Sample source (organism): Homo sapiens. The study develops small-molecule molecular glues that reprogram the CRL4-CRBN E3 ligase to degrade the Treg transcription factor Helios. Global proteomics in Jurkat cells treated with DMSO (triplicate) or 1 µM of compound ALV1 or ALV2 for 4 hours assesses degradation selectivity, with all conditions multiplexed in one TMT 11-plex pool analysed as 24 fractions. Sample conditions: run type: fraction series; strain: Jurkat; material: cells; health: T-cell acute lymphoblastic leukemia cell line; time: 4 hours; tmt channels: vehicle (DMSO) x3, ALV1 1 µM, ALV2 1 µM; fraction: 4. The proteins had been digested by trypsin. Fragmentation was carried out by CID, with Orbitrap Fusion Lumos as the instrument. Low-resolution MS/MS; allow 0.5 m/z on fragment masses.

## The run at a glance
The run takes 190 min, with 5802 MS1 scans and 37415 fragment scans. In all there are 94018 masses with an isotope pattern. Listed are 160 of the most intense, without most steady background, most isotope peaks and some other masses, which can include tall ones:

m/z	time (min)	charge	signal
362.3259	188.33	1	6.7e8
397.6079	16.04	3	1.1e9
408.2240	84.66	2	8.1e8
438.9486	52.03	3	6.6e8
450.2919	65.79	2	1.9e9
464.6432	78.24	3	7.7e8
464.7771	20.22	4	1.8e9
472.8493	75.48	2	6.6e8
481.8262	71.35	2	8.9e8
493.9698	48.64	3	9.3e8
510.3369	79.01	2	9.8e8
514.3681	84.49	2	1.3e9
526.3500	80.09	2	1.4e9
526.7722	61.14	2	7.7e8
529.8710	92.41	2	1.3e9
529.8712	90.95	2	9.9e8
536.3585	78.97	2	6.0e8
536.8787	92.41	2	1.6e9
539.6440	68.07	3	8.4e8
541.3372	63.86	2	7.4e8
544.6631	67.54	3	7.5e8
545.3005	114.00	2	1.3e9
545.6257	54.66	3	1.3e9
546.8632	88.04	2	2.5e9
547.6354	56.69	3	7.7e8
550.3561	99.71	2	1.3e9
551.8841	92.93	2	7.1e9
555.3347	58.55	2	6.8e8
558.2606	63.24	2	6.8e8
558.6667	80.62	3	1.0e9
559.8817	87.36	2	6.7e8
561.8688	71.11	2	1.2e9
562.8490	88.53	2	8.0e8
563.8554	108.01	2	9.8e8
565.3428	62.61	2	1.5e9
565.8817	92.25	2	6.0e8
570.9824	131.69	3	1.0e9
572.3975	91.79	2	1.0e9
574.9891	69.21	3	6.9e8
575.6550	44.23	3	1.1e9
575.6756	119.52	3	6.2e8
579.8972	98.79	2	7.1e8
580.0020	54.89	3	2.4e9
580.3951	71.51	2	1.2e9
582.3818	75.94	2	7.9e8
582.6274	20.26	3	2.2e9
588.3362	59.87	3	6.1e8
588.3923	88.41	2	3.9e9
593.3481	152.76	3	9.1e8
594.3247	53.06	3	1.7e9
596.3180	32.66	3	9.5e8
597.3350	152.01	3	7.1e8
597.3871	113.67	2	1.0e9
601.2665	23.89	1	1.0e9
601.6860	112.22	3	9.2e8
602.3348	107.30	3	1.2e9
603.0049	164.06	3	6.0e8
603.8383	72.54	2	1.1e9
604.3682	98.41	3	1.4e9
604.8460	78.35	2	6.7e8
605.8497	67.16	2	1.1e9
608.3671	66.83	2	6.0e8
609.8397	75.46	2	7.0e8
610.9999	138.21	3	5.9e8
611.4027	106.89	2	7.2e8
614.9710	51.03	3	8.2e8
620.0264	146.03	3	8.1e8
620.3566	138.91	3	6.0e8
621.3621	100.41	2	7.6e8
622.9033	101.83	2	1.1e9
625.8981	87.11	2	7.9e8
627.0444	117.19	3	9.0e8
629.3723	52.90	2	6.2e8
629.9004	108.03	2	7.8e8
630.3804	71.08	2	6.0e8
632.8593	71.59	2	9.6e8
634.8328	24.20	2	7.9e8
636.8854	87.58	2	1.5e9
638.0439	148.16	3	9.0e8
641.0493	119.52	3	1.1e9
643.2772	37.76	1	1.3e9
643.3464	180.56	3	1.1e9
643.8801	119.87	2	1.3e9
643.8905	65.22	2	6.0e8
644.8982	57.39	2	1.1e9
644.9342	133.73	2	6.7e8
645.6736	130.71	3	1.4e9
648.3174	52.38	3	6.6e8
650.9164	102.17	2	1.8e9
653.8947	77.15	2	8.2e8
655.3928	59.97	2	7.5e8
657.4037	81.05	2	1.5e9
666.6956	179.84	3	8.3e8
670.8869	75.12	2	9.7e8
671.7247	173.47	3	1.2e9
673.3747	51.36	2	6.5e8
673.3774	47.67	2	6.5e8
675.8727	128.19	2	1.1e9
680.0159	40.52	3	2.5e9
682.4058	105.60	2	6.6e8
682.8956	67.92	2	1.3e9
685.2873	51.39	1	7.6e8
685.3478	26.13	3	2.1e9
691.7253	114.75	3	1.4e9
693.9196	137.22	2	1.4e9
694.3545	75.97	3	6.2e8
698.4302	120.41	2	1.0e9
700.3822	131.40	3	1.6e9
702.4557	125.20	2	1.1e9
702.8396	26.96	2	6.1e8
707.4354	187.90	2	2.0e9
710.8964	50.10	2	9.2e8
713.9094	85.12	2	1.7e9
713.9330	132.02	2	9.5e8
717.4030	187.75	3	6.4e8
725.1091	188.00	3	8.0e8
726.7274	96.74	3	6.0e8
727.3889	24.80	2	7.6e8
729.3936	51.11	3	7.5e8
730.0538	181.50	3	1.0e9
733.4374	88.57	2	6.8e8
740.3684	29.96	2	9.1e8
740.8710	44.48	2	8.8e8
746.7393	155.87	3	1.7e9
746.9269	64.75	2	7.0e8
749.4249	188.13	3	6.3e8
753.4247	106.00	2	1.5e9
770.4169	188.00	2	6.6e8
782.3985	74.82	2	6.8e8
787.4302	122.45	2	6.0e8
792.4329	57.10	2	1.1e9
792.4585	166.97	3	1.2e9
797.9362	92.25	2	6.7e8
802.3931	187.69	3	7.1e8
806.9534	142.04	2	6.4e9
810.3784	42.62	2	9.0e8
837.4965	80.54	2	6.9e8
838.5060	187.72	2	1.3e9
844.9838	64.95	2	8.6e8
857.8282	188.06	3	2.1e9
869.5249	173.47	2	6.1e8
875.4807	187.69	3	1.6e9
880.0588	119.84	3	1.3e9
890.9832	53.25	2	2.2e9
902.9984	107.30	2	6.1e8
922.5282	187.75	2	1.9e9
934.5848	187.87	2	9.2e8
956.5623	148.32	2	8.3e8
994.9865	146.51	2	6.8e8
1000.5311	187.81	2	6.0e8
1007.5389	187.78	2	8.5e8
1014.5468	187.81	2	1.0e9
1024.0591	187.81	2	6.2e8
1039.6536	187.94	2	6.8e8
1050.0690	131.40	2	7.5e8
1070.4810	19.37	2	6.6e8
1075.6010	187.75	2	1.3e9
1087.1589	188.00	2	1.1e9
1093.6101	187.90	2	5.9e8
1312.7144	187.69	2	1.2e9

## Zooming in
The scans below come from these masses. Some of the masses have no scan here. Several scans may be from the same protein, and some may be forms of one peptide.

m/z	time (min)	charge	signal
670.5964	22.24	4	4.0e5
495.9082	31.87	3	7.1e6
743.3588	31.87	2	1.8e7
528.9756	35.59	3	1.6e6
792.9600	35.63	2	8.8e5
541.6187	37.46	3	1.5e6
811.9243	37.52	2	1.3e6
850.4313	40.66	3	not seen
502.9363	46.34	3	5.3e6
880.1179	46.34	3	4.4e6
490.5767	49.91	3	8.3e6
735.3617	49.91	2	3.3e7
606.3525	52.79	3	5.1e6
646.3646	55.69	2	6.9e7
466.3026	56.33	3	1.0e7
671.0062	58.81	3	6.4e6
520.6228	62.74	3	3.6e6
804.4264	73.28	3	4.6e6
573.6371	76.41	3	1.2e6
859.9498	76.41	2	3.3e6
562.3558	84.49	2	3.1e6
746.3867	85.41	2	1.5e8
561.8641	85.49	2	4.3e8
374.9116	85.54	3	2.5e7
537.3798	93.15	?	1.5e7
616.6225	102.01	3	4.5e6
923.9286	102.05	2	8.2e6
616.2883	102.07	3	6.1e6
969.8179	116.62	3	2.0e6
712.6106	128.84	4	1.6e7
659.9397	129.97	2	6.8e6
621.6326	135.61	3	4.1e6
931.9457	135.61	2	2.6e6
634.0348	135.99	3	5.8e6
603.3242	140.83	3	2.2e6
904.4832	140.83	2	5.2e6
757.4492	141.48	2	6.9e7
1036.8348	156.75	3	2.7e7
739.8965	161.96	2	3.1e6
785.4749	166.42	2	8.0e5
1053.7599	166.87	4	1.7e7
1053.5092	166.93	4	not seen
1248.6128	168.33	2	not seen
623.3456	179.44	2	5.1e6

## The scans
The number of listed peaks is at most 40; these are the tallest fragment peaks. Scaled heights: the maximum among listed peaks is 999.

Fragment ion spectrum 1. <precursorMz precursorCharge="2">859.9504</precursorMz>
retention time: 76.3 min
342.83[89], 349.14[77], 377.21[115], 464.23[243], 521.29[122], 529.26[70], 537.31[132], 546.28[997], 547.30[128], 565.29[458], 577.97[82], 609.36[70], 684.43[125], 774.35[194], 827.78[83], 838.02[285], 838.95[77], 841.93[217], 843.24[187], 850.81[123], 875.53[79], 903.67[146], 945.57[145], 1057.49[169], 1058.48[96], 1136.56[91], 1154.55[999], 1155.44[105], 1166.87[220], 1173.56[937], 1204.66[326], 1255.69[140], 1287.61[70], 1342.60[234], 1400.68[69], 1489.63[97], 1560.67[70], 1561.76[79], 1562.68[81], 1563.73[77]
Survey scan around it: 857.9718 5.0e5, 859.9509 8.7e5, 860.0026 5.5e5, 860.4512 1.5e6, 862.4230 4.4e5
Ions assigned: y12 1154.55, y6 546.28, b9 1173.56, b3 565.29, b2 464.23, y14 1342.60, y8 774.35, y11 1057.49, b7 945.57, y13 1255.69, a3 537.31, prec-H2O 2+ 850.81, b1 377.21, y12 isotope 1155.44, y12-H2O 1136.56, y12 2+ 577.97, a1 349.14, b11 1287.61, b12 1400.68
Proposed peptide: [+229.1629]-FSTPPGELDGGISGR
Match confidence: secure, 99%

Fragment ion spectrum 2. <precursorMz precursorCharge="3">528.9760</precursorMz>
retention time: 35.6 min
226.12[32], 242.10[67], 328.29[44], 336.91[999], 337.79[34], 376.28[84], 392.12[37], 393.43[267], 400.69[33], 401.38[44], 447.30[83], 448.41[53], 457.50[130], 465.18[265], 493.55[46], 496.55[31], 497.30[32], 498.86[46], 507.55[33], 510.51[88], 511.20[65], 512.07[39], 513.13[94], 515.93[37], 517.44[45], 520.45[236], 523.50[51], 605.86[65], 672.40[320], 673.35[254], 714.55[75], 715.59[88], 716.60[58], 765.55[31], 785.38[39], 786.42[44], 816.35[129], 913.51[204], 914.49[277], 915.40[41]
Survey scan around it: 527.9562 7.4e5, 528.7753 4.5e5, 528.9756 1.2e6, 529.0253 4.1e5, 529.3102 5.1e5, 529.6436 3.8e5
Ions assigned: y4 2+ or b4 2+ 336.91, y4 672.40, b5 2+ 393.43, y6 or b6 913.51, y6 2+ or b6 2+ 457.50, y1 376.28, y2 447.30, b5 785.38, y5 2+ 400.69
Proposed peptide: [+229.1629]-NNDVLQPQAK[+229.1629]
Match confidence: probable, 95%

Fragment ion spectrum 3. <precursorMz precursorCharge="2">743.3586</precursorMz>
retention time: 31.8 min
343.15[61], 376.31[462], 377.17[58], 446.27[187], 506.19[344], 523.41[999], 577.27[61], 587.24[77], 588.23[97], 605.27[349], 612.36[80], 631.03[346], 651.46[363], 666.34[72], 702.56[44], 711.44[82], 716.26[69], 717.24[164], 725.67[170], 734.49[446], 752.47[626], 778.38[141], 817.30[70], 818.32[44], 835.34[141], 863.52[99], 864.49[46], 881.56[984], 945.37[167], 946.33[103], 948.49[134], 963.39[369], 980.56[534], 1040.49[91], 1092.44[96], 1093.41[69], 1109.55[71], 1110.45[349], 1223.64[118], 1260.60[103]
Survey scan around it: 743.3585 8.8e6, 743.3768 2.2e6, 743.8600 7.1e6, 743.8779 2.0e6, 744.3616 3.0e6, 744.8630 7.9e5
Ions assigned: y2 523.41, y5 881.56, y4 752.47, y6 980.56, y1 376.31, prec-H2O 2+ 734.49, b8 963.39, y3 651.46, b5 605.27, b9 1110.45, b4 506.19, b8-H2O 945.37, b6-NH3 717.24, b7 835.34, y8 1223.64, y5-H2O 863.52, b5-NH3 588.23, b9-H2O 1092.44, y8 2+ 612.36, b5-H2O 587.24, y7 1109.55, b7-H2O 817.30, b6-H2O 716.26, a5 577.27, b3 377.17
Proposed peptide: DM[+15.9949]NEVETQFK[+229.1629]
Match confidence: secure, 99%

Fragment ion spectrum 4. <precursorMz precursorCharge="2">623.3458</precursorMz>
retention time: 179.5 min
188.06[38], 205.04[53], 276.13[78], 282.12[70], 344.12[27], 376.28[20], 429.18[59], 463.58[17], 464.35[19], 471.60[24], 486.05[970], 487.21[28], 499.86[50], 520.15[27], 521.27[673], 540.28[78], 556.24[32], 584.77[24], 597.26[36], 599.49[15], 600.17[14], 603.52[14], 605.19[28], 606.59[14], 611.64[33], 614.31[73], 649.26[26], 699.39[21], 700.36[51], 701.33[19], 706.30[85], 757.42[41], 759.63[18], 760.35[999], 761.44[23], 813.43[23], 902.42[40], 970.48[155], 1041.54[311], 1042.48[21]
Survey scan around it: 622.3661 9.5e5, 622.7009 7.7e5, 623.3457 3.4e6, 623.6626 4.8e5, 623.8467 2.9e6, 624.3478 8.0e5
Ions assigned: b5 760.35, y4 486.05, b8 1041.54, b7 970.48, y6 706.30, y2 276.13, b3 540.28, prec-H2O 2+ 614.31, y1 205.04, y8 902.42, y1-NH3 188.06, b4 597.26, y4 isotope 487.21, b1 344.12, y5 649.26, b5 isotope 761.44, b8 isotope 1042.48
Proposed peptide: [+229.1629]-NPVGYPLAW
Match confidence: secure, 99%

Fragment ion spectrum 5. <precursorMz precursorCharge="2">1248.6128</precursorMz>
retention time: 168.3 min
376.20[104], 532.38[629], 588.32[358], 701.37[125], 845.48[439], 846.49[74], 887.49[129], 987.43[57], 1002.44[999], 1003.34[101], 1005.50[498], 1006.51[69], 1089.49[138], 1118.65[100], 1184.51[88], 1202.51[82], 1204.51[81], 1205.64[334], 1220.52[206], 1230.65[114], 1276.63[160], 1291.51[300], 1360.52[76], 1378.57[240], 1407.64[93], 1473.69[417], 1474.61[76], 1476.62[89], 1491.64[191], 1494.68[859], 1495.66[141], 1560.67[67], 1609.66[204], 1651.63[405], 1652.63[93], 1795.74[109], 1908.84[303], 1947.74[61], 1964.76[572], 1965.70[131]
Ions assigned: b6 1002.44, y12 1494.68, y3 532.38, b15 1964.76, y7 1005.50, y6 845.48, b11-H2O 1473.69, b12 1651.63, b3 588.32, y9 1205.64, y15 1908.84, b9 1291.51, b10 1378.57, b8 1220.52, y13 1609.66, b11 1491.64, y10 1276.63, y12 isotope 1495.66, b7 1089.49, b15 isotope 1965.70, b5 887.49, b4 701.37, y14 1795.74, y1 376.20, b6 isotope 1003.34, y8 1118.65, b12 isotope 1652.63, y11 1407.64, y12-H2O 1476.62, b8-H2O 1202.51, b10-H2O 1360.52, y6 isotope 846.49, y7 isotope 1006.51, b15-NH3 1947.74, y7-H2O 987.43
Proposed peptide: [+229.1629]-NEDLWDSMASIC[+57.0215]PTDGVK[+229.1629]
Match confidence: secure, 99%

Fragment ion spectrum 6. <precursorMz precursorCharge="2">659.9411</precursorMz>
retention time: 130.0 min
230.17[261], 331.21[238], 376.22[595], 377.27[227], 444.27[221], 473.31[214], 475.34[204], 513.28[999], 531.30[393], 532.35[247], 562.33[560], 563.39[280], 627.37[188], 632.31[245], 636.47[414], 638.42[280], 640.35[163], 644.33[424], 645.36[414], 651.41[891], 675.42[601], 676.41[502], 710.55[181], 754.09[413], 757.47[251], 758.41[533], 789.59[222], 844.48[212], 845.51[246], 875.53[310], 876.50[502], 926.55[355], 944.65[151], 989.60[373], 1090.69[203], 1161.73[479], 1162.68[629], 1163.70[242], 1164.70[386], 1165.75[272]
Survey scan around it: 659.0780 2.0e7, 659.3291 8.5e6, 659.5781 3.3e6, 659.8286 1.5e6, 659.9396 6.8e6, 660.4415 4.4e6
Ions assigned: b3-H2O 513.28, y4 675.42, y1 376.22, y3 562.33, b4 644.33, b3 531.30, y6 875.53, y3 isotope 563.39, b5 757.47, b1 331.21, b2 444.27, b6 844.48, y2 475.34
Proposed peptide: [+229.1629]-TLSILSVK[+229.1629]
Match confidence: secure, 99%

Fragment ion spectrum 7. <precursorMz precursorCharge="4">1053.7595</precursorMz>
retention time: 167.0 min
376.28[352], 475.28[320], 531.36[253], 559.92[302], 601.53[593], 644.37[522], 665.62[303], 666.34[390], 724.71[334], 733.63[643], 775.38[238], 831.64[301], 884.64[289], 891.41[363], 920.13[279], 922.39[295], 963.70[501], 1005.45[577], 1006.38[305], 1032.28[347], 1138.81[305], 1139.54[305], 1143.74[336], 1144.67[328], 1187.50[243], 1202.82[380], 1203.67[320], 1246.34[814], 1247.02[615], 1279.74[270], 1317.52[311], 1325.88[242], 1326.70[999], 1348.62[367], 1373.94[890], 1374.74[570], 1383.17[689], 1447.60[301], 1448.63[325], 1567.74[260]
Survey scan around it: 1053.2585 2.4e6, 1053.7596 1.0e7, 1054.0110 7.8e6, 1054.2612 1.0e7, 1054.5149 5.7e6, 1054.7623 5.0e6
Ions assigned: b26 2+ 1373.94, y27 2+ or b38 3+ 1246.34, b7 1005.45, b4 644.37, y20 2+ 963.70, y26 2+ 1202.82, b10 1348.62, y18 2+ 891.41, y1 376.28, y21 2+ 1032.28, b20 2+ 1143.74, y2 475.28, y24 2+ 1138.81, b7 isotope 1006.38, b11 1447.60, y29 3+ 922.39, y28 3+ 884.64, y19 2+ 920.13, b3 531.36, b21 2+ 1187.50, y28 2+ 1325.88, b5 775.38
Proposed peptide: [+229.1629]-ETAIMDDLTEVLC[+57.0215]SGAGGVHSGGSGDGAGSGGPGAQNHVK[+229.1629] isolated at M+1
Match confidence: probable, 90%

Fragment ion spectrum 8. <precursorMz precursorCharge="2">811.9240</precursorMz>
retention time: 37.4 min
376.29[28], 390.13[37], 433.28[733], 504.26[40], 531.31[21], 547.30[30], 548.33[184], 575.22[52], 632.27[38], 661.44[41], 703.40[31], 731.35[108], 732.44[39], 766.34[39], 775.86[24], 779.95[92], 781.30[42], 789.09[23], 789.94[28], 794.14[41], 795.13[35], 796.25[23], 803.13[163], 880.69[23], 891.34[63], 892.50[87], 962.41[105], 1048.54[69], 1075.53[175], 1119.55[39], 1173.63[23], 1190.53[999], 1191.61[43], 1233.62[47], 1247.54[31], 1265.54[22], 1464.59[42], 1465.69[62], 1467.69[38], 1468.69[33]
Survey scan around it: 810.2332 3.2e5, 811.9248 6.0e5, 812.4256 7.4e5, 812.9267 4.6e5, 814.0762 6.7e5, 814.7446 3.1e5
Ions assigned: b9 1190.53, y2 433.28, y3 548.33, b8 1075.53, prec-H2O 2+ 803.13, b5 731.35, b7 962.41, y6 892.50, y8 1048.54, b6 891.34, b3 575.22, y10 1233.62, b9 isotope 1191.61, y4 661.44, b2 504.26, y9 1119.55, b4 632.27, b1 390.13, b10 1247.54, a5 703.40, a3 547.30, y1 376.29, b9-NH3 1173.63, y3-NH3 531.31
Proposed peptide: [+229.1629]-C[+57.0215]NAGVC[+57.0215]ALN[+0.9840]GK[+229.1629]
Match confidence: secure, 99%

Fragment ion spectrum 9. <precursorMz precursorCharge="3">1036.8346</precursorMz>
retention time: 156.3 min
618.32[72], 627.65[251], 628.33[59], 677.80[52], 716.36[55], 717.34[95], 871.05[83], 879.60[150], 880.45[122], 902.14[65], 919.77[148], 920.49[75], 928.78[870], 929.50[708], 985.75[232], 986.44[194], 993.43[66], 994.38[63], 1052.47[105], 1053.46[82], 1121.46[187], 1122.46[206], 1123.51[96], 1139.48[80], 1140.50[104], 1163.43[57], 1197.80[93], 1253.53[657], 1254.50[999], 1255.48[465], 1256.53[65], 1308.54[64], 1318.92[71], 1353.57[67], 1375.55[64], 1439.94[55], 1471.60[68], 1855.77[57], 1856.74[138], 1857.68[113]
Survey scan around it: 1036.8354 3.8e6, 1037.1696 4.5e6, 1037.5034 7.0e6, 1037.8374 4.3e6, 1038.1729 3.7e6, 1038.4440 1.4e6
Ions assigned: no ion series assigned
Proposed peptide: not identified

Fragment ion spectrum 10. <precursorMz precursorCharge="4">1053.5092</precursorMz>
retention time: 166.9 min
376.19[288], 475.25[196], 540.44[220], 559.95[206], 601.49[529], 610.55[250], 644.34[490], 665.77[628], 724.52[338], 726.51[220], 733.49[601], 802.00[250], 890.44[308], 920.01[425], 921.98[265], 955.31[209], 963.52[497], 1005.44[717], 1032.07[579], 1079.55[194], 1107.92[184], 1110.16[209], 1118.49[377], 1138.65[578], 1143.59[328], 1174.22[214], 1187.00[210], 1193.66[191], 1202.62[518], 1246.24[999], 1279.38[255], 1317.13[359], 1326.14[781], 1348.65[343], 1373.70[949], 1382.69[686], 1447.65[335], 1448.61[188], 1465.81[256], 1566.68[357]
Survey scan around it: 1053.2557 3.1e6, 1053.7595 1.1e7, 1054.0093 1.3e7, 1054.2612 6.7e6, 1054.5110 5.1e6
Ions assigned: y27 2+ 1246.24, b26 2+ 1373.70, y28 2+ 1326.14, b7 1005.44, y29 2+ 1382.69, y14 2+ 733.49, y21 2+ 1032.07, y24 2+ 1138.65, y26 2+ 1202.62, y20 2+ 963.52, b4 644.34, y19 2+ 920.01, b8 1118.49, b32 2+ 1566.68, b10 1348.65, b11 2+ 724.52, b11 1447.65, b20 2+ 1143.59, b6 890.44, y1 376.19, y14 1465.81, y26 3+ 802.00, b9 2+ 610.55, y4 726.51, y8 2+ 540.44, y25 2+ 1174.22, b21 2+ 1187.00, y30 3+ 955.31, y23 2+ 1110.16, b8 2+ or y9-H2O 2+ 559.95, y2 475.25, y8 1079.55, y10 1193.66, b11 isotope 1448.61, y34 3+ 1107.92
Proposed peptide: [+229.1629]-ETAIMDDLTEVLC[+57.0215]SGAGGVHSGGSGDGAGSGGPGAQNHVK[+229.1629]
Match confidence: secure, 99%

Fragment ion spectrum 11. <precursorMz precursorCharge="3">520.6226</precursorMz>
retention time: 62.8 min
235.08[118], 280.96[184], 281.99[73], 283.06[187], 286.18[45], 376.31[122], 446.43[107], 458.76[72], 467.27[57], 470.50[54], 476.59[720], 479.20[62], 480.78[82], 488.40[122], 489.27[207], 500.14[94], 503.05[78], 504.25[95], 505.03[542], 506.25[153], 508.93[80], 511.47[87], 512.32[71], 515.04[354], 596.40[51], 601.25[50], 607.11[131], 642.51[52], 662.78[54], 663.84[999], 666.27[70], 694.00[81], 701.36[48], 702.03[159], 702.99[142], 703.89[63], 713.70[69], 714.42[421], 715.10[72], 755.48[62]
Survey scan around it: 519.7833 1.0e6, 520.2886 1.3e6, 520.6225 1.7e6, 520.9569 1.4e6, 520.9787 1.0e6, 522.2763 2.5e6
Ions assigned: no ion series assigned
Proposed peptide: unidentified

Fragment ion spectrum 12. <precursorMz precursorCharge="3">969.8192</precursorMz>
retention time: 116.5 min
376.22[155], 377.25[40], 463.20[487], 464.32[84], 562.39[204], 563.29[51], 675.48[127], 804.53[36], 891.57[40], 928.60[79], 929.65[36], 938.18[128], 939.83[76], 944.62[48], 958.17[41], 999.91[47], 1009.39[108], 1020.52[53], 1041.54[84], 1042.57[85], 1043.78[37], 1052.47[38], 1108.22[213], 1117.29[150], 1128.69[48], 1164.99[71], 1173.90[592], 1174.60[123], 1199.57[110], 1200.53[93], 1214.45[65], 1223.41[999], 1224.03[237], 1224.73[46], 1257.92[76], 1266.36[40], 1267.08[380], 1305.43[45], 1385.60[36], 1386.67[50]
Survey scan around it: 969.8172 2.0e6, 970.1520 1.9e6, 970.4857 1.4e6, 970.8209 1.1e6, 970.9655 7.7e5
Ions assigned: b22 2+ 1223.41, b21 2+ 1173.90, y2 463.20, b23 2+ 1267.08, b20-H2O 2+ 1108.22, y3 562.39, y1 376.22, b20 2+ 1117.29, y4 675.48, b11 1199.57, b18 2+ 1009.39, b11 isotope 1200.53, b9 1041.54, y2 isotope 464.32, b8 928.60, y7 1020.52, y3 isotope 563.29, b10 1128.69, b17 2+ 944.62, b18-H2O 2+ 999.91, y1 isotope 377.25, y6 891.57, b19 2+ 1052.47, y5 804.53, b8 isotope 929.65, b13 1385.60
Proposed peptide: [+229.1629]-LSGSGPAELSAGEDEEEESELVSK[+229.1629]
Match confidence: secure, 99%

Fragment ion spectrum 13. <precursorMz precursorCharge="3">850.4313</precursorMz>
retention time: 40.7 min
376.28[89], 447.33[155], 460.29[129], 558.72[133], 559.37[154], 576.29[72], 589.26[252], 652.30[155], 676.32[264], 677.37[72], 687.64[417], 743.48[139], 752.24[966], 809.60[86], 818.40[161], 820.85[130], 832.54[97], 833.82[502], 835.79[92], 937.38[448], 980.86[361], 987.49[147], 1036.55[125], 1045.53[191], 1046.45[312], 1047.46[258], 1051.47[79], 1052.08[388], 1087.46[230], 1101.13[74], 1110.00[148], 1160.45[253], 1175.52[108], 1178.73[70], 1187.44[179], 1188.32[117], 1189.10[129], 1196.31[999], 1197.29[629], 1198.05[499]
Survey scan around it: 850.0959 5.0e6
Ions assigned: y10 2+ 752.24, y14 2+ 937.38, y9 2+ 687.64, y15 2+ 980.86, b8 1046.45, b4 676.32, b8 isotope 1047.46, b3 589.26, y16 2+ 1045.53, b11 2+ or y8 2+ 652.30, y6 2+ 559.37, y17 2+ 1110.00, y10-H2O 2+ or y5-NH3 743.48, b2 460.29, y16-H2O 2+ 1036.55, b9 1175.52, y17-H2O 2+ 1101.13, b4 isotope 677.37
Proposed peptide: [+229.1629]-TEESPASDEAGEK[+229.1629]EAK[+229.1629]SD[-18.0106]
Match confidence: uncertain, 45%
Competing matches: [+229.1629]-TEESPASDEAGEK[+229.1629]EAK[+229.1629]S[-18.0106]D [outside chance, 25%]; [+229.1629]-TEESPASDEAGEK[+229.1629]E[-18.0106]AK[+229.1629]SD [outside chance, 10%]; [+229.1629]-TEESPASDEAGE[-18.0106]K[+229.1629]EAK[+229.1629]SD [outside chance, 5%]
The peaks do not settle the modification site.

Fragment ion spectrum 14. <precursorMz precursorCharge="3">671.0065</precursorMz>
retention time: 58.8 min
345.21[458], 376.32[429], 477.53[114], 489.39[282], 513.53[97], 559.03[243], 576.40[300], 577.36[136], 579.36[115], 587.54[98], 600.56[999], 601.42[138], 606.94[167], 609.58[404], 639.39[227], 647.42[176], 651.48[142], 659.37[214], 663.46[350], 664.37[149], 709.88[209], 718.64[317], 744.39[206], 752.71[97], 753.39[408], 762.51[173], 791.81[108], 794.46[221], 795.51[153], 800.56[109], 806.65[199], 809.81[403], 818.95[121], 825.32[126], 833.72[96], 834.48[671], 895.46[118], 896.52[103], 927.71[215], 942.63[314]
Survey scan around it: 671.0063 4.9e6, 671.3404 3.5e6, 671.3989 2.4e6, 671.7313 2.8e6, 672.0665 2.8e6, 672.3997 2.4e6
Ions assigned: b1 345.21, y1 376.32, b8 2+ or y8 2+ 609.58, y4 663.46, b10 2+ 718.64, y3 576.40, y2 489.39, b7 2+ 559.03, y5 794.46, y4 isotope 664.37, y3 isotope 577.36, y6 895.46, b3 579.36, b6 2+ 477.53
Proposed peptide: [+229.1629]-DPHVDC[+57.0215]YTMSSIK[+229.1629]
Match confidence: secure, 99%

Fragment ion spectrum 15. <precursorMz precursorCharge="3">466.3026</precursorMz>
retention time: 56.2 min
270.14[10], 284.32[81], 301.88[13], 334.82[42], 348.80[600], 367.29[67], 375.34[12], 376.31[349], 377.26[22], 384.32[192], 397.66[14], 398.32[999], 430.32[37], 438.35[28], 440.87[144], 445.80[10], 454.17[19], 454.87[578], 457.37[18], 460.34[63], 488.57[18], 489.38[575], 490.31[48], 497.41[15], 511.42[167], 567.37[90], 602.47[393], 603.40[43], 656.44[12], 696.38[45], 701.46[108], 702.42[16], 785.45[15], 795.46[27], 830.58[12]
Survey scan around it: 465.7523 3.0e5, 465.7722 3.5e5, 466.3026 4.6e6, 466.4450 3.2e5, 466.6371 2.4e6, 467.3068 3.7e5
Ions assigned: b5 2+ 398.32, b4 2+ 348.80, b6 2+ 454.87, y2 489.38, y3 602.47, y1 376.31, b7 2+ 511.42, y4 701.46, b3 567.37, b3 2+ 284.32, prec-H2O 3+ 460.34, y2 isotope 490.31, b4 696.38, y3 isotope 603.40, b2 430.32, b5 795.46, y1 isotope 377.26, y4 isotope 702.42, y5 830.58
Proposed peptide: [+229.1629]-SIHEVILK[+229.1629]
Match confidence: secure, 99%

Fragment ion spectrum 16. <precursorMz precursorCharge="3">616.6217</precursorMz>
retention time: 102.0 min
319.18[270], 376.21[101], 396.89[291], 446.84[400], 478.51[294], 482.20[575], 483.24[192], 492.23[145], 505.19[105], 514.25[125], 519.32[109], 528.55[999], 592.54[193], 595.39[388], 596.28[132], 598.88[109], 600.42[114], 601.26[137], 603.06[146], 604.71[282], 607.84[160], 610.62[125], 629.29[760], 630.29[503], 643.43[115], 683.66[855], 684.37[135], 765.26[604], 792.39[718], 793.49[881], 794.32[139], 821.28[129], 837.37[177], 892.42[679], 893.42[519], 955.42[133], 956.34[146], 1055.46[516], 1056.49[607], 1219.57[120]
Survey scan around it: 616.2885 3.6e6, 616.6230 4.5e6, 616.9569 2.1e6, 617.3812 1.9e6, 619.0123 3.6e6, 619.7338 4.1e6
Ions assigned: b7 2+ 528.55, b11 2+ 793.49, b9 2+ 683.66, y5 629.29, y6 792.39, b6 892.42, b10 2+ 765.26, y4 482.20, b7 1055.46, b6 2+ 446.84, y7 2+ 478.51, y6 2+ 396.89, y3 319.18, y4 isotope 483.24, b12 2+ 837.37, b8-H2O 2+ or b8-NH3 2+ 601.26, y7 955.42, b5 821.28, prec-H2O 3+ 610.62, b7-H2O 2+ 519.32, y8-NH3 2+ or y8-H2O 2+ 505.19
Proposed peptide: [+229.1629]-TPYDDAYYFYGSR isolated at M+1
Match confidence: secure, 99%

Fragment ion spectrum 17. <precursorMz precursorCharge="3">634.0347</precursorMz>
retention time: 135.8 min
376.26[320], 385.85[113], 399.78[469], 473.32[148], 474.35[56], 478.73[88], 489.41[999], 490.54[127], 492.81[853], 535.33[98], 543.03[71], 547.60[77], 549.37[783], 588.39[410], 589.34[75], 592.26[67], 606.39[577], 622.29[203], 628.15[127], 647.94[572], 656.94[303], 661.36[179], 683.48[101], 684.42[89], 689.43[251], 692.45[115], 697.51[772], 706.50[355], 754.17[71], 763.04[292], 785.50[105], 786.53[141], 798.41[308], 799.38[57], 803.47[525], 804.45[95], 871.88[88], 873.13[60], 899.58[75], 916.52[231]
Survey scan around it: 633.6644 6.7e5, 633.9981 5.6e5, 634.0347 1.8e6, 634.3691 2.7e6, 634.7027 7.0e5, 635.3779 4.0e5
Ions assigned: y2 489.41, b6 2+ 492.81, b7 2+ 549.37, b10-H2O 2+ or y10-H2O 2+ 697.51, b8 2+ 606.39, b9-H2O 2+ 647.94, y5 803.47, b5 2+ 399.78, y3 588.39, b10 2+ or y10 2+ 706.50, y1 376.26, b5 798.41, b9 2+ 656.94, b11 2+ 763.04, y4 689.43, y6 916.52, b4 661.36, y5-NH3 786.53, y2 isotope 490.54, prec-H2O 3+ 628.15, y5-H2O 785.50, y5 isotope 804.45, y6-NH3 899.58, y3 isotope 589.34, y7-H2O 2+ 543.03, b5 isotope 799.38
Proposed peptide: [+229.1629]-C[+57.0215]VTAHWLNTVLK[+229.1629]
Match confidence: secure, 99%

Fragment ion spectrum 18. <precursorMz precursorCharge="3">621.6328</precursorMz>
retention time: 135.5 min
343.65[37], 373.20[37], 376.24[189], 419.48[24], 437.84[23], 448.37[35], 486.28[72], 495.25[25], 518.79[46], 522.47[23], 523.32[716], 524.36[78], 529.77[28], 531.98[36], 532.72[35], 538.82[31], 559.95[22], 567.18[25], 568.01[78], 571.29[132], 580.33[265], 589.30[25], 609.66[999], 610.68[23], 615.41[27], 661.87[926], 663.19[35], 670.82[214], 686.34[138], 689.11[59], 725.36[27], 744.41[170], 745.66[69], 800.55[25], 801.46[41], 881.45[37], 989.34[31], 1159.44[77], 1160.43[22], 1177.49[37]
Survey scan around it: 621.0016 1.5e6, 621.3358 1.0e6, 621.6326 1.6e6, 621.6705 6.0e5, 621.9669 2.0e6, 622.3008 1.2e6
Ions assigned: b11-H2O 2+ 661.87, y2 523.32, b10-H2O 2+ 580.33, b11 2+ 670.82, y1 376.24, b12 2+ 744.41, y3 686.34, y2 isotope 524.36, b10-H2O 1159.44, b10 1177.49, y3 2+ 343.65, b9 2+ 538.82, b8 989.34, b10 2+ 589.30, b8 2+ 495.25, b10-H2O isotope 1160.43
Proposed peptide: [+42.0106]-M[+15.9949]EHFDASLSTYFK[+229.1629]
Match confidence: probable, 90%

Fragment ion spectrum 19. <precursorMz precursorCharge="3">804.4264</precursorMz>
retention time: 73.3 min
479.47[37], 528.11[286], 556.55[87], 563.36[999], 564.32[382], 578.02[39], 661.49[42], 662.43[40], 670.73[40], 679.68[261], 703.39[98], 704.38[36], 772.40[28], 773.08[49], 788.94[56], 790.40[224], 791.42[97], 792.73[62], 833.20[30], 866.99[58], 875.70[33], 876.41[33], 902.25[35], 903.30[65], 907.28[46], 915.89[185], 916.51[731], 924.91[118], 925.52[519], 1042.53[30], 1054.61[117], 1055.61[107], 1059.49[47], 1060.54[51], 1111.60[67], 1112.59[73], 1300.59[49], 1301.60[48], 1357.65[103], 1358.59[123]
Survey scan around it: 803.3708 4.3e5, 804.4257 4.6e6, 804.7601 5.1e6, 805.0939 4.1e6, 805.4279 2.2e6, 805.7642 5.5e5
Ions assigned: y5 563.36, y5 isotope 564.32, y10 2+ 528.11, b11 2+ 679.68, b5 790.40, b16-H2O 2+ 915.89, b16 2+ 924.91, y10 1054.61, b11 1357.65, b4 703.39, b5 isotope 791.42, y11 2+ 556.55, y11 1111.60, b10 1300.59, b10 isotope 1301.60, y9 2+ 479.47, b4 isotope 704.38, b5-H2O 772.40
Proposed peptide: [+229.1629]-C[+57.0215]ALESPPTSQGPPPTVPPPPR
Match confidence: probable, 90%

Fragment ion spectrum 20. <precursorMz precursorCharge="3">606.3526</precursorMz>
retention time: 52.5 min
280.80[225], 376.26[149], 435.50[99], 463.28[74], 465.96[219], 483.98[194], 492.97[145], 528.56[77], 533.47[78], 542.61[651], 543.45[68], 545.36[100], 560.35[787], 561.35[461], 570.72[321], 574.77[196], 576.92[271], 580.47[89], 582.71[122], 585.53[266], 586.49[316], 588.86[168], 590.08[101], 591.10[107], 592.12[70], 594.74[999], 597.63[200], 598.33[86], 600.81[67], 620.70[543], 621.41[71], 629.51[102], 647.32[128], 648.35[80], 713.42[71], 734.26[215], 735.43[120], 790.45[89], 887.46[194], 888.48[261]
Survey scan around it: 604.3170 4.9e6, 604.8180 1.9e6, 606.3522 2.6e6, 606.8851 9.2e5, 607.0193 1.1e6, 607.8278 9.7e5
Ions assigned: y3 560.35, b9 2+ 542.61, b10-H2O 2+ 576.92, y3 2+ 280.80, y7 2+ 465.96, y5 734.26, b8-H2O 2+ 483.98, b7 887.46, y1 376.26, b8 2+ 492.97, y4 647.32, y5 isotope 735.43, b11 2+ 629.51, b3 545.36, b9-H2O 2+ 533.47, y2 463.28, b5 713.42
Proposed peptide: [+229.1629]-TLTPASSPVSSPSK[+229.1629]
Match confidence: secure, 99%

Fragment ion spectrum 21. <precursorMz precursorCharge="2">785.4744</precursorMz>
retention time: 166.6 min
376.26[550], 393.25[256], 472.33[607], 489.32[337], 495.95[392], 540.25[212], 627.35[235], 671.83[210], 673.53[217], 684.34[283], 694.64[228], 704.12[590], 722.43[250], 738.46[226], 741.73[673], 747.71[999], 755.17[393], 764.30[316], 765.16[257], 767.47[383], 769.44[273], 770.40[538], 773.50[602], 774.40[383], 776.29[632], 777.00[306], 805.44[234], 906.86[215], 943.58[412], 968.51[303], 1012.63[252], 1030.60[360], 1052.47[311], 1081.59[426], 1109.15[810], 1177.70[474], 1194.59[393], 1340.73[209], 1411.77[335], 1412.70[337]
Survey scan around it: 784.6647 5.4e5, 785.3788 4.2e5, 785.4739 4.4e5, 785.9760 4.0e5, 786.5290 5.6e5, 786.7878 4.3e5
Ions assigned: prec-H2O 2+ 776.29, y7 2+ or y2-NH3 472.33, y5 773.50, y1 376.26, y9 1177.70, b8 1081.59, y7 943.58, b9 1194.59, y5 isotope 774.40, y8 1030.60, y2 489.32, b7 968.51, b4 684.34, a5 769.44, b1 393.25, y8-H2O 1012.63, b3 627.35, b2 540.25
Proposed peptide: [+229.1629]-YFSGLGNIIK[+229.1629]
Match confidence: secure, 99%

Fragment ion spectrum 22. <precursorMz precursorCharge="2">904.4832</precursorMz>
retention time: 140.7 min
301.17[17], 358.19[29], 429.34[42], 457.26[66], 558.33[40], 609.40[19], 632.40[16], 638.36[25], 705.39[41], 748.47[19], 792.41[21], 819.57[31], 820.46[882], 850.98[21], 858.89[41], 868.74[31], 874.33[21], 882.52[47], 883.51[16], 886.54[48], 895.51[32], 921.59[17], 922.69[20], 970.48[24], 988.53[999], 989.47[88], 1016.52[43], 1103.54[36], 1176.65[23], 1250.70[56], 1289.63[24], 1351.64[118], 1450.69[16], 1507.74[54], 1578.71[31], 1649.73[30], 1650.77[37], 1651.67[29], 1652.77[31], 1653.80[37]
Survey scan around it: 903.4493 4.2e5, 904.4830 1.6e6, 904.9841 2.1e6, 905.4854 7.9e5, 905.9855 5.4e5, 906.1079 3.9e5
Ions assigned: y9 988.53, b6 820.46, y12 1351.64, y9 isotope 989.47, b3 457.26, y11 1250.70, y14 1507.74, b8 1016.52, a3 429.34, b5 705.39, b4 558.33, y10 1103.54, prec-H2O 2+ 895.51, b10 1289.63, y9-H2O 970.48, b9 1176.65, y8-NH3 874.33, b1 301.17, y6 632.40, y13 1450.69
Proposed peptide: [+229.1629]-AGVTFDPVC[+57.0215]LSGISR
Match confidence: secure, 99%

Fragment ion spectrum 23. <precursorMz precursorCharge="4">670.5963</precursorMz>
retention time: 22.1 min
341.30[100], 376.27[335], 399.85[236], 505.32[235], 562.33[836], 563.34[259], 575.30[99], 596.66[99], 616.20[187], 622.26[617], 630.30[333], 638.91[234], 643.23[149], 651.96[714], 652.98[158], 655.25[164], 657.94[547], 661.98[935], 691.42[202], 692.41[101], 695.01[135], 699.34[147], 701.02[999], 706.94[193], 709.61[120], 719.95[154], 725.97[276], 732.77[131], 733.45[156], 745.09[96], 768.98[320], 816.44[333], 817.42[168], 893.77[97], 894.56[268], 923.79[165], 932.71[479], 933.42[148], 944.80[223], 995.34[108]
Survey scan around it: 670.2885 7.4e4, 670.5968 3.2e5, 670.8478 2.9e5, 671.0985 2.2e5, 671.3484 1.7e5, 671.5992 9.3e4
Ions assigned: y3 562.33, y16 3+ 622.26, y16 2+ 932.71, y1 376.27, b4 630.30, b6 816.44, y3 isotope 563.34, y2 505.32, b17 2+ 944.80, y4 691.42, b6 isotope 817.42, y17 3+ 655.25, b5-H2O 699.34, b18 2+ 995.34, y4 isotope 692.41
Proposed peptide: [+229.1629]-DPSTSVPASGAHQPPQTTEGEK[+229.1629]
Match confidence: probable, 90%

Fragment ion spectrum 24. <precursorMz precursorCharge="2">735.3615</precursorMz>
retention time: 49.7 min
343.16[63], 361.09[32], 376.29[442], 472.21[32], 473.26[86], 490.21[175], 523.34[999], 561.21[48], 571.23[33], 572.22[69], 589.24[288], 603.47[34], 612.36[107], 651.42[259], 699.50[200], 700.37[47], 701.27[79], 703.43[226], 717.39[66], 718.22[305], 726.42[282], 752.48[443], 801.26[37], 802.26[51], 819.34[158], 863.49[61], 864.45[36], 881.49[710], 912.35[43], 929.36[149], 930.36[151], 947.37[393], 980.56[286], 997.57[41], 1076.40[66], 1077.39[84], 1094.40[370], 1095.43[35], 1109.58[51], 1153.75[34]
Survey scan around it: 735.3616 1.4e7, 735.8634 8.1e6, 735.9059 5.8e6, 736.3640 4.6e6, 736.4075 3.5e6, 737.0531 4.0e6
Compared with scan 3, the neutral mass is about 15.99 Da lighter. The peaks in common include scan 3's y1, y2, y3, y4, y5, y6, y7 and y8 2+. Shifted by that mass: scan 3's b3 to 361.09, b4 to 490.21, b5 to 589.24, b7 to 819.34, b8 to 947.37.
Ions assigned: y2 523.34, y5 881.49, y4 752.48, y1 376.29, b8 947.37, b9 1094.40, b6 718.22, b5 589.24, y6 980.56, prec-H2O 2+ 726.42, y3 651.42, b4 490.21, b7 819.34, b8-NH3 930.36, b8-H2O 929.36, y8 2+ 612.36, b4-NH3 473.26, b9-NH3 1077.39, b6-NH3 701.27, b5-NH3 572.22, b9-H2O 1076.40, b3-H2O 343.16, y5-H2O 863.49, b7-NH3 802.26, y7 1109.58, a5 561.21, b7-H2O 801.26, b9 isotope 1095.43, y8-H2O 2+ 603.47, b5-H2O 571.23, b3 361.09, b4-H2O 472.21
Proposed peptide: DMNEVETQFK[+229.1629]
Match confidence: secure, 99%

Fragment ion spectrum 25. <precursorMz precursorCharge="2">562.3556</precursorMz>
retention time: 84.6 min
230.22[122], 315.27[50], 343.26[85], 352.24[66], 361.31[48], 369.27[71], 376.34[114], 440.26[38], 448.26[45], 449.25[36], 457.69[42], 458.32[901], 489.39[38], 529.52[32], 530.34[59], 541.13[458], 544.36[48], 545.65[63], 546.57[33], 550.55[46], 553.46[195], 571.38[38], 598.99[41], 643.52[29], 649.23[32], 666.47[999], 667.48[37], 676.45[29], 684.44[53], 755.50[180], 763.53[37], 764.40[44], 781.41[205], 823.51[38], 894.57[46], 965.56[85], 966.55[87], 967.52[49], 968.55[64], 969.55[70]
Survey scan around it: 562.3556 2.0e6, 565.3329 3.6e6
Ions assigned: y6 666.47, b2 458.32, y7 781.41, b5 755.50, b1 343.26, y3 369.27, y3-NH3 352.24, b4 684.44, a1 315.27, y7-NH3 764.40, b3 571.38
Proposed peptide: [+229.1629]-IN[+0.9840]LIAPPR
Match confidence: secure, 99%

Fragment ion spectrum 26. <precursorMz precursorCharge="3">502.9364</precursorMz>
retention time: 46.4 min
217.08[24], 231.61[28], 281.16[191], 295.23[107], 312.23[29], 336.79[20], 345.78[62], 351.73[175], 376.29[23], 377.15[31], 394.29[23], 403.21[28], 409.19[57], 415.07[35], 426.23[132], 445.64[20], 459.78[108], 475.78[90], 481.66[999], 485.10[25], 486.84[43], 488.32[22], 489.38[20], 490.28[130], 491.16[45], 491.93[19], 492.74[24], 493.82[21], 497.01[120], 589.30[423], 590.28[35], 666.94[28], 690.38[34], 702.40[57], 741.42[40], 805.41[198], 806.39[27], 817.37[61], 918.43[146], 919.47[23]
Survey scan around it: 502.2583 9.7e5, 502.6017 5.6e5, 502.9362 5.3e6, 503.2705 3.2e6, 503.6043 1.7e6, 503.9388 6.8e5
Ions assigned: y4 or b3 589.30, b5 805.41, y5 2+ 351.73, y7 918.43, y3 426.23, b2 490.28, prec-H2O 3+ 497.01, y7 2+ or b6 2+ 459.78, y6 817.37, y5 702.40, b2 isotope 491.16, b4 690.38, b1 377.15, y2 312.23, b5 2+ 403.21, b9 2+ 666.94, b5 isotope 806.39, y7 isotope 919.47, b5-H2O 2+ 394.29
Proposed peptide: [+229.1629]-M[+15.9949]IVTDIYNHR
Match confidence: secure, 99%

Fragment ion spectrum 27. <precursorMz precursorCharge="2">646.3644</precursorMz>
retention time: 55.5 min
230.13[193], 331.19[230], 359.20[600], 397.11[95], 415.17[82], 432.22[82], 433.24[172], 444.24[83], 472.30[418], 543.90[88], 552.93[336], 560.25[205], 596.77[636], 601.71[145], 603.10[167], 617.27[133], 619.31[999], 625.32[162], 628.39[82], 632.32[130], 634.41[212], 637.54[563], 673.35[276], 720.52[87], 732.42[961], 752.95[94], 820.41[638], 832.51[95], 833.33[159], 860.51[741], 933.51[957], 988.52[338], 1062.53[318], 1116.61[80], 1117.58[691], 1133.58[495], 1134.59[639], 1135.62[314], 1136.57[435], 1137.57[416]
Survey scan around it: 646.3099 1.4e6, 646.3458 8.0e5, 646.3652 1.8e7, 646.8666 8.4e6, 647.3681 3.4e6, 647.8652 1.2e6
Ions assigned: b3 619.31, b4 732.42, y7 933.51, b5 860.51, b7 1117.58, y6 820.41, b1 359.20, prec-H2O 2+ 637.54, b2 472.30, b6 988.52, y5 673.35, a1 331.19, y4 560.25, a5 832.51, a2 444.24, y3 432.22, y3-NH3 415.17
Proposed peptide: [+229.1629]-ELFIQQER
Match confidence: secure, 99%

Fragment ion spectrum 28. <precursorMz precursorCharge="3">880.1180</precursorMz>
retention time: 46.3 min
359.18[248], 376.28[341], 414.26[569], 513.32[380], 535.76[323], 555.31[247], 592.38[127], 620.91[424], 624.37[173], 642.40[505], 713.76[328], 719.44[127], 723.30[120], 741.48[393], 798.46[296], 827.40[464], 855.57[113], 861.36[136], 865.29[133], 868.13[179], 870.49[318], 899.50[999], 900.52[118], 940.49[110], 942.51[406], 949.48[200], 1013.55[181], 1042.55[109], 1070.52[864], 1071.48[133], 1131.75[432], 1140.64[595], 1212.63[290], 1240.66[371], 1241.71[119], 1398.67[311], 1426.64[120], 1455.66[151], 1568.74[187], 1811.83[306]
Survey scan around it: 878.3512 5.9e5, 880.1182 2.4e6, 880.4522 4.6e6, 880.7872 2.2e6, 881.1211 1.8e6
Ions assigned: b7 899.50, y8 1070.52, y21 2+ 1140.64, y5 2+ 414.26, y3 or b4 642.40, y5 827.40, y21-H2O 2+ or b21 2+ 1131.75, y10 2+ 620.91, y6 942.51, b5 741.48, y2 513.32, y10 1240.66, y1 376.28, y12 2+ 713.76, y8 2+ 535.76, y15 2+ 870.49, b12 1398.67, b17 1811.83, b6 798.46, b10 1212.63, b1 359.18, b3 555.31, y17 2+ 949.48, b14 1568.74, y7 1013.55, b4-H2O or y3-H2O 624.37, b13 1455.66, y15-H2O 2+ 861.36, y8 isotope 1071.48, b13-H2O 2+ 719.44, y9 2+ 592.38, y12 1426.64, y10 isotope 1241.71, b7 isotope 900.52, y17-H2O 2+ 940.49, y19 2+ 1042.55
Proposed peptide: [+229.1629]-EPVSVGTPSEGEGLGADGQEHK[+229.1629]
Match confidence: secure, 99%

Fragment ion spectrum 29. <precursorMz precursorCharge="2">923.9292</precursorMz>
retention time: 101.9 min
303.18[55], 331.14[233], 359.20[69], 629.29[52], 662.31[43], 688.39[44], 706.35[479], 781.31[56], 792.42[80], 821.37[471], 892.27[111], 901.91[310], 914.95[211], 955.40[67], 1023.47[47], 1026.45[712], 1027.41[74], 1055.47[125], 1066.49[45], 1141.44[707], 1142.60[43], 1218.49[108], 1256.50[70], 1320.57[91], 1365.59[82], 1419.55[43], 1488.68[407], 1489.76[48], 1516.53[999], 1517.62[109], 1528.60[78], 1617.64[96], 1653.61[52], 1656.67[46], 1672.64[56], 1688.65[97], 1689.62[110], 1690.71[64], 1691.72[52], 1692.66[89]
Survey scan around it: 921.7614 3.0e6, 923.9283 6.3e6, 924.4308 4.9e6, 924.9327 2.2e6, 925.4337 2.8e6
Ions assigned: y12 1516.53, y8 1026.45, y9 1141.44, b4 706.35, b5 821.37, b1 331.14, prec-H2O 2+ 914.95, b7 1055.47, b6 892.27, y12 isotope 1517.62, b8 1218.49, b9 1365.59, y6 792.42, b10 1528.60, y8 isotope 1027.41, y10 1256.50, y7 955.40, b12 1672.64, a1 303.18, y5 629.29, b4-H2O 688.39, y9 isotope 1142.60, y11 1419.55
Proposed peptide: [+229.1629]-TPYDDAYYFYGSR
Match confidence: secure, 99%

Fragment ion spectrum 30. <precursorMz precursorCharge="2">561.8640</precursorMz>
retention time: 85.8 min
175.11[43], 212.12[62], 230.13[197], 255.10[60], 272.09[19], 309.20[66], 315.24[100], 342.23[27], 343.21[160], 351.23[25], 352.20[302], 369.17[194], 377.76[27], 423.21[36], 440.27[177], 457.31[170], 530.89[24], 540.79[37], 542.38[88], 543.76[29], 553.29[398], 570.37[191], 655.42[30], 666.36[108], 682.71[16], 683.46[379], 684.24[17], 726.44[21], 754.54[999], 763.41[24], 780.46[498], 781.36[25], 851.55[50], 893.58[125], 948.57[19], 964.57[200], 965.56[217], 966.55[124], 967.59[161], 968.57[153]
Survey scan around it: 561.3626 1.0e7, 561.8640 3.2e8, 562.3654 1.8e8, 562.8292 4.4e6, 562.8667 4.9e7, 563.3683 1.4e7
Against scan 25, the neutral mass is about 0.98 Da lighter. Shared peaks include that scan's b1, y3 and y6.
Ions assigned: b5 754.54, y7 780.46, y5 553.29, b4 683.46, y3-NH3 352.20, y3 369.17, b3 570.37, y4 or b2-NH3 440.27, b2 457.31, b1 343.21, y6 666.36, a1 315.24, a3 542.38, y2-NH3 255.10, b6 851.55, y1 175.11, y4-NH3 423.21, a4 655.42, y3-H2O 351.23, y7 isotope 781.36, y7-NH3 763.41, a5 726.44, y2 272.09, b7 948.57
Proposed peptide: [+229.1629]-INLIAPPR
Match confidence: secure, 99%

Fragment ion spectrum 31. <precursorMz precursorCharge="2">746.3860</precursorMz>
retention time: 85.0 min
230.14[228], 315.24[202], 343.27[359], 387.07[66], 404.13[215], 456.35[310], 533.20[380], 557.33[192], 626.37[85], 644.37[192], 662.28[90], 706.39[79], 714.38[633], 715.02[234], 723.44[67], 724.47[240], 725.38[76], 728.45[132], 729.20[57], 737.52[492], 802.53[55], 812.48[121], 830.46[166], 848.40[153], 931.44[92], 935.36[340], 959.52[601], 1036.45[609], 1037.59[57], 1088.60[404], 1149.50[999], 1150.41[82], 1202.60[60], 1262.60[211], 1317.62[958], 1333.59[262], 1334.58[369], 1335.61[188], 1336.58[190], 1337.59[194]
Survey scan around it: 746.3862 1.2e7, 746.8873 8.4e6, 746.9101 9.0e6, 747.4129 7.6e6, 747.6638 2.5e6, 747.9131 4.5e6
Ions assigned: y9 1149.50, b9 1317.62, y8 1036.45, b6 959.52, prec-H2O 2+ 737.52, b7 1088.60, y4 533.20, b1 343.27, y7 935.36, b2 456.35, y3 404.13, a1 315.24, b3 557.33, b4 644.37, b5 830.46, y6 848.40, b5-H2O 812.48, y5 662.28, b4-H2O 626.37, y9 isotope 1150.41, y3-NH3 387.07, b8 1202.60, y8 isotope 1037.59, a5 802.53
Proposed peptide: [+229.1629]-ILTSWEENDR
Match confidence: secure, 99%

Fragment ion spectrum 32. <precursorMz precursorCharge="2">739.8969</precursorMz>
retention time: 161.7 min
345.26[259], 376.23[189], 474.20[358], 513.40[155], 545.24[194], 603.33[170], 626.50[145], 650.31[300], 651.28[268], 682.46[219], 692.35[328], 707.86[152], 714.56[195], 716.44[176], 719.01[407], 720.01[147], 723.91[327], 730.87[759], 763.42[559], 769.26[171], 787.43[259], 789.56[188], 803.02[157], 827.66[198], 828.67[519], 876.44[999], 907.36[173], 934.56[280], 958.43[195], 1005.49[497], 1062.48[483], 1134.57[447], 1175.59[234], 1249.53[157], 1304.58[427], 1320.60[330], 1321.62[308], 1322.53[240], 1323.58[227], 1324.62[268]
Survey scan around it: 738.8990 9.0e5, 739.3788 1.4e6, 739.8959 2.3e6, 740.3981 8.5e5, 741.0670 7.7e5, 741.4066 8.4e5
Ions assigned: b6 876.44, prec-H2O 2+ 730.87, b5 763.42, y8 1005.49, b7 1062.48, y9 1134.57, b9 1304.58, b2 474.20, b4 692.35, y7 934.56, b1 345.26, y6 787.43, b8 1175.59, b3 545.24, y5 716.44, y4 603.33
Proposed peptide: [+229.1629]-DEAFALWIER
Match confidence: secure, 99%

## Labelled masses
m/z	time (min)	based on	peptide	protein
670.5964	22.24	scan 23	[+229.1629]-DPSTSVPASGAHQPPQTTEGEK[+229.1629]	PPP6R1
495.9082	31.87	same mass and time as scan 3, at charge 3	DM[+15.9949]NEVETQFK[+229.1629]	ERAP1
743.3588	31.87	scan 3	DM[+15.9949]NEVETQFK[+229.1629]	ERAP1
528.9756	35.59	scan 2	[+229.1629]-NNDVLQPQAK[+229.1629]	ARHGAP9
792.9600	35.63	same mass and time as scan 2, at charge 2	[+229.1629]-NNDVLQPQAK[+229.1629]	ARHGAP9
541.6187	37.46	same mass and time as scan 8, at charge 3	[+229.1629]-C[+57.0215]NAGVC[+57.0215]ALN[+0.9840]GK[+229.1629]	IVNS1ABP
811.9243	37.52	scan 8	[+229.1629]-C[+57.0215]NAGVC[+57.0215]ALN[+0.9840]GK[+229.1629]	IVNS1ABP
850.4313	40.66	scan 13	[+229.1629]-TEESPASDEAGEK[+229.1629]EAK[+229.1629]SD[-18.0106] (site uncertain)	HMGN1
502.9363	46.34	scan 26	[+229.1629]-M[+15.9949]IVTDIYNHR	USP15
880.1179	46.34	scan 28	[+229.1629]-EPVSVGTPSEGEGLGADGQEHK[+229.1629]	SUGP2
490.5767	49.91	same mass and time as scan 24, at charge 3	DMNEVETQFK[+229.1629]	ERAP1
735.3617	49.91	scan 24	DMNEVETQFK[+229.1629]	ERAP1
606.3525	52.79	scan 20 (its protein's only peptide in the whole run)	[+229.1629]-TLTPASSPVSSPSK[+229.1629]	FZR1 (rests on one peptide)
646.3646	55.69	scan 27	[+229.1629]-ELFIQQER	LNPEP
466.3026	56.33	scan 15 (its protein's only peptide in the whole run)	[+229.1629]-SIHEVILK[+229.1629]	DYM (rests on one peptide)
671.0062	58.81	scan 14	[+229.1629]-DPHVDC[+57.0215]YTMSSIK[+229.1629]	GEN1
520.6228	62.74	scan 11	unknown	-
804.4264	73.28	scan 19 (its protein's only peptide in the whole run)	[+229.1629]-C[+57.0215]ALESPPTSQGPPPTVPPPPR	TREX1 (rests on one peptide)
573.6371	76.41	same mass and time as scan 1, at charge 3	[+229.1629]-FSTPPGELDGGISGR	BCL11A
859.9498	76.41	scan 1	[+229.1629]-FSTPPGELDGGISGR	BCL11A
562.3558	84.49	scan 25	[+229.1629]-IN[+0.9840]LIAPPR	EIF2S1
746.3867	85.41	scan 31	[+229.1629]-ILTSWEENDR	PPP6R1
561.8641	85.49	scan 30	[+229.1629]-INLIAPPR	EIF2S1
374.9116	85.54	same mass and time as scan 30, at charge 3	[+229.1629]-INLIAPPR	EIF2S1
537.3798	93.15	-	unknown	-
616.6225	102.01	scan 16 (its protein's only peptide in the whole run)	[+229.1629]-TPYDDAYYFYGSR isolated at M+1	CSPP1 (rests on one peptide)
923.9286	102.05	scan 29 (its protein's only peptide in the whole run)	[+229.1629]-TPYDDAYYFYGSR	CSPP1 (rests on one peptide)
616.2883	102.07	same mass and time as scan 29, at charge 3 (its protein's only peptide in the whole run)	[+229.1629]-TPYDDAYYFYGSR	CSPP1 (rests on one peptide)
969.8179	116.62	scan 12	[+229.1629]-LSGSGPAELSAGEDEEEESELVSK[+229.1629]	ARHGAP9
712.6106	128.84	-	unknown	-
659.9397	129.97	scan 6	[+229.1629]-TLSILSVK[+229.1629]	GEN1
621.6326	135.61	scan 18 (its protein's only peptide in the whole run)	[+42.0106]-M[+15.9949]EHFDASLSTYFK[+229.1629]	ELOVL5 (rests on one peptide)
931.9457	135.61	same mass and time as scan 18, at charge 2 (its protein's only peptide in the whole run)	[+42.0106]-M[+15.9949]EHFDASLSTYFK[+229.1629]	ELOVL5 (rests on one peptide)
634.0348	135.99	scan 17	[+229.1629]-C[+57.0215]VTAHWLNTVLK[+229.1629]	PAXIP1
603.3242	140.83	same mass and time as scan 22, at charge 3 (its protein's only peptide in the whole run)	[+229.1629]-AGVTFDPVC[+57.0215]LSGISR	PGGHG (rests on one peptide)
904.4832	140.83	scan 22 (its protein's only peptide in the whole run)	[+229.1629]-AGVTFDPVC[+57.0215]LSGISR	PGGHG (rests on one peptide)
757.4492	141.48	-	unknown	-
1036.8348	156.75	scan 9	unknown	-
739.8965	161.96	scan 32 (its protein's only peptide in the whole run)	[+229.1629]-DEAFALWIER	MTHFR (rests on one peptide)
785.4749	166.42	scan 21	[+229.1629]-YFSGLGNIIK[+229.1629]	NEIL2
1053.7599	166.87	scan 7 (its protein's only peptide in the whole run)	[+229.1629]-ETAIMDDLTEVLC[+57.0215]SGAGGVHSGGSGDGAGSGGPGAQNHVK[+229.1629] isolated at M+1	MOB2 (rests on one peptide)
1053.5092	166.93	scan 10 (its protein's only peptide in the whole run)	[+229.1629]-ETAIMDDLTEVLC[+57.0215]SGAGGVHSGGSGDGAGSGGPGAQNHVK[+229.1629]	MOB2 (rests on one peptide)
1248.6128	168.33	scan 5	[+229.1629]-NEDLWDSMASIC[+57.0215]PTDGVK[+229.1629]	ERAP1
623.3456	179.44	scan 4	[+229.1629]-NPVGYPLAW	ERAP1

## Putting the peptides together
- Scans 2 and 12: 2 peptides of Rho GTPase-activating protein 9 (ARHGAP9, Q9BRR9). These scans cover residues 266-275 and 466-489 of its 750 residues.
- Scans 3, 4, 5 and 24: 3 peptides of Endoplasmic reticulum aminopeptidase 1 (ERAP1, Q9NZ08). These scans cover residues 475-492, 691-700 and 842-850 of its 941 residues.
- Scans 6 and 14: 2 peptides of Flap endonuclease GEN homolog 1 (GEN1, Q17RS7). These scans cover residues 176-188 and 697-704 of its 908 residues.
- Scans 23 and 31: 2 peptides of Serine/threonine-protein phosphatase 6 regulatory subunit 1 (PPP6R1, Q9UPN7). These scans cover residues 443-452 and 824-845 of its 881 residues.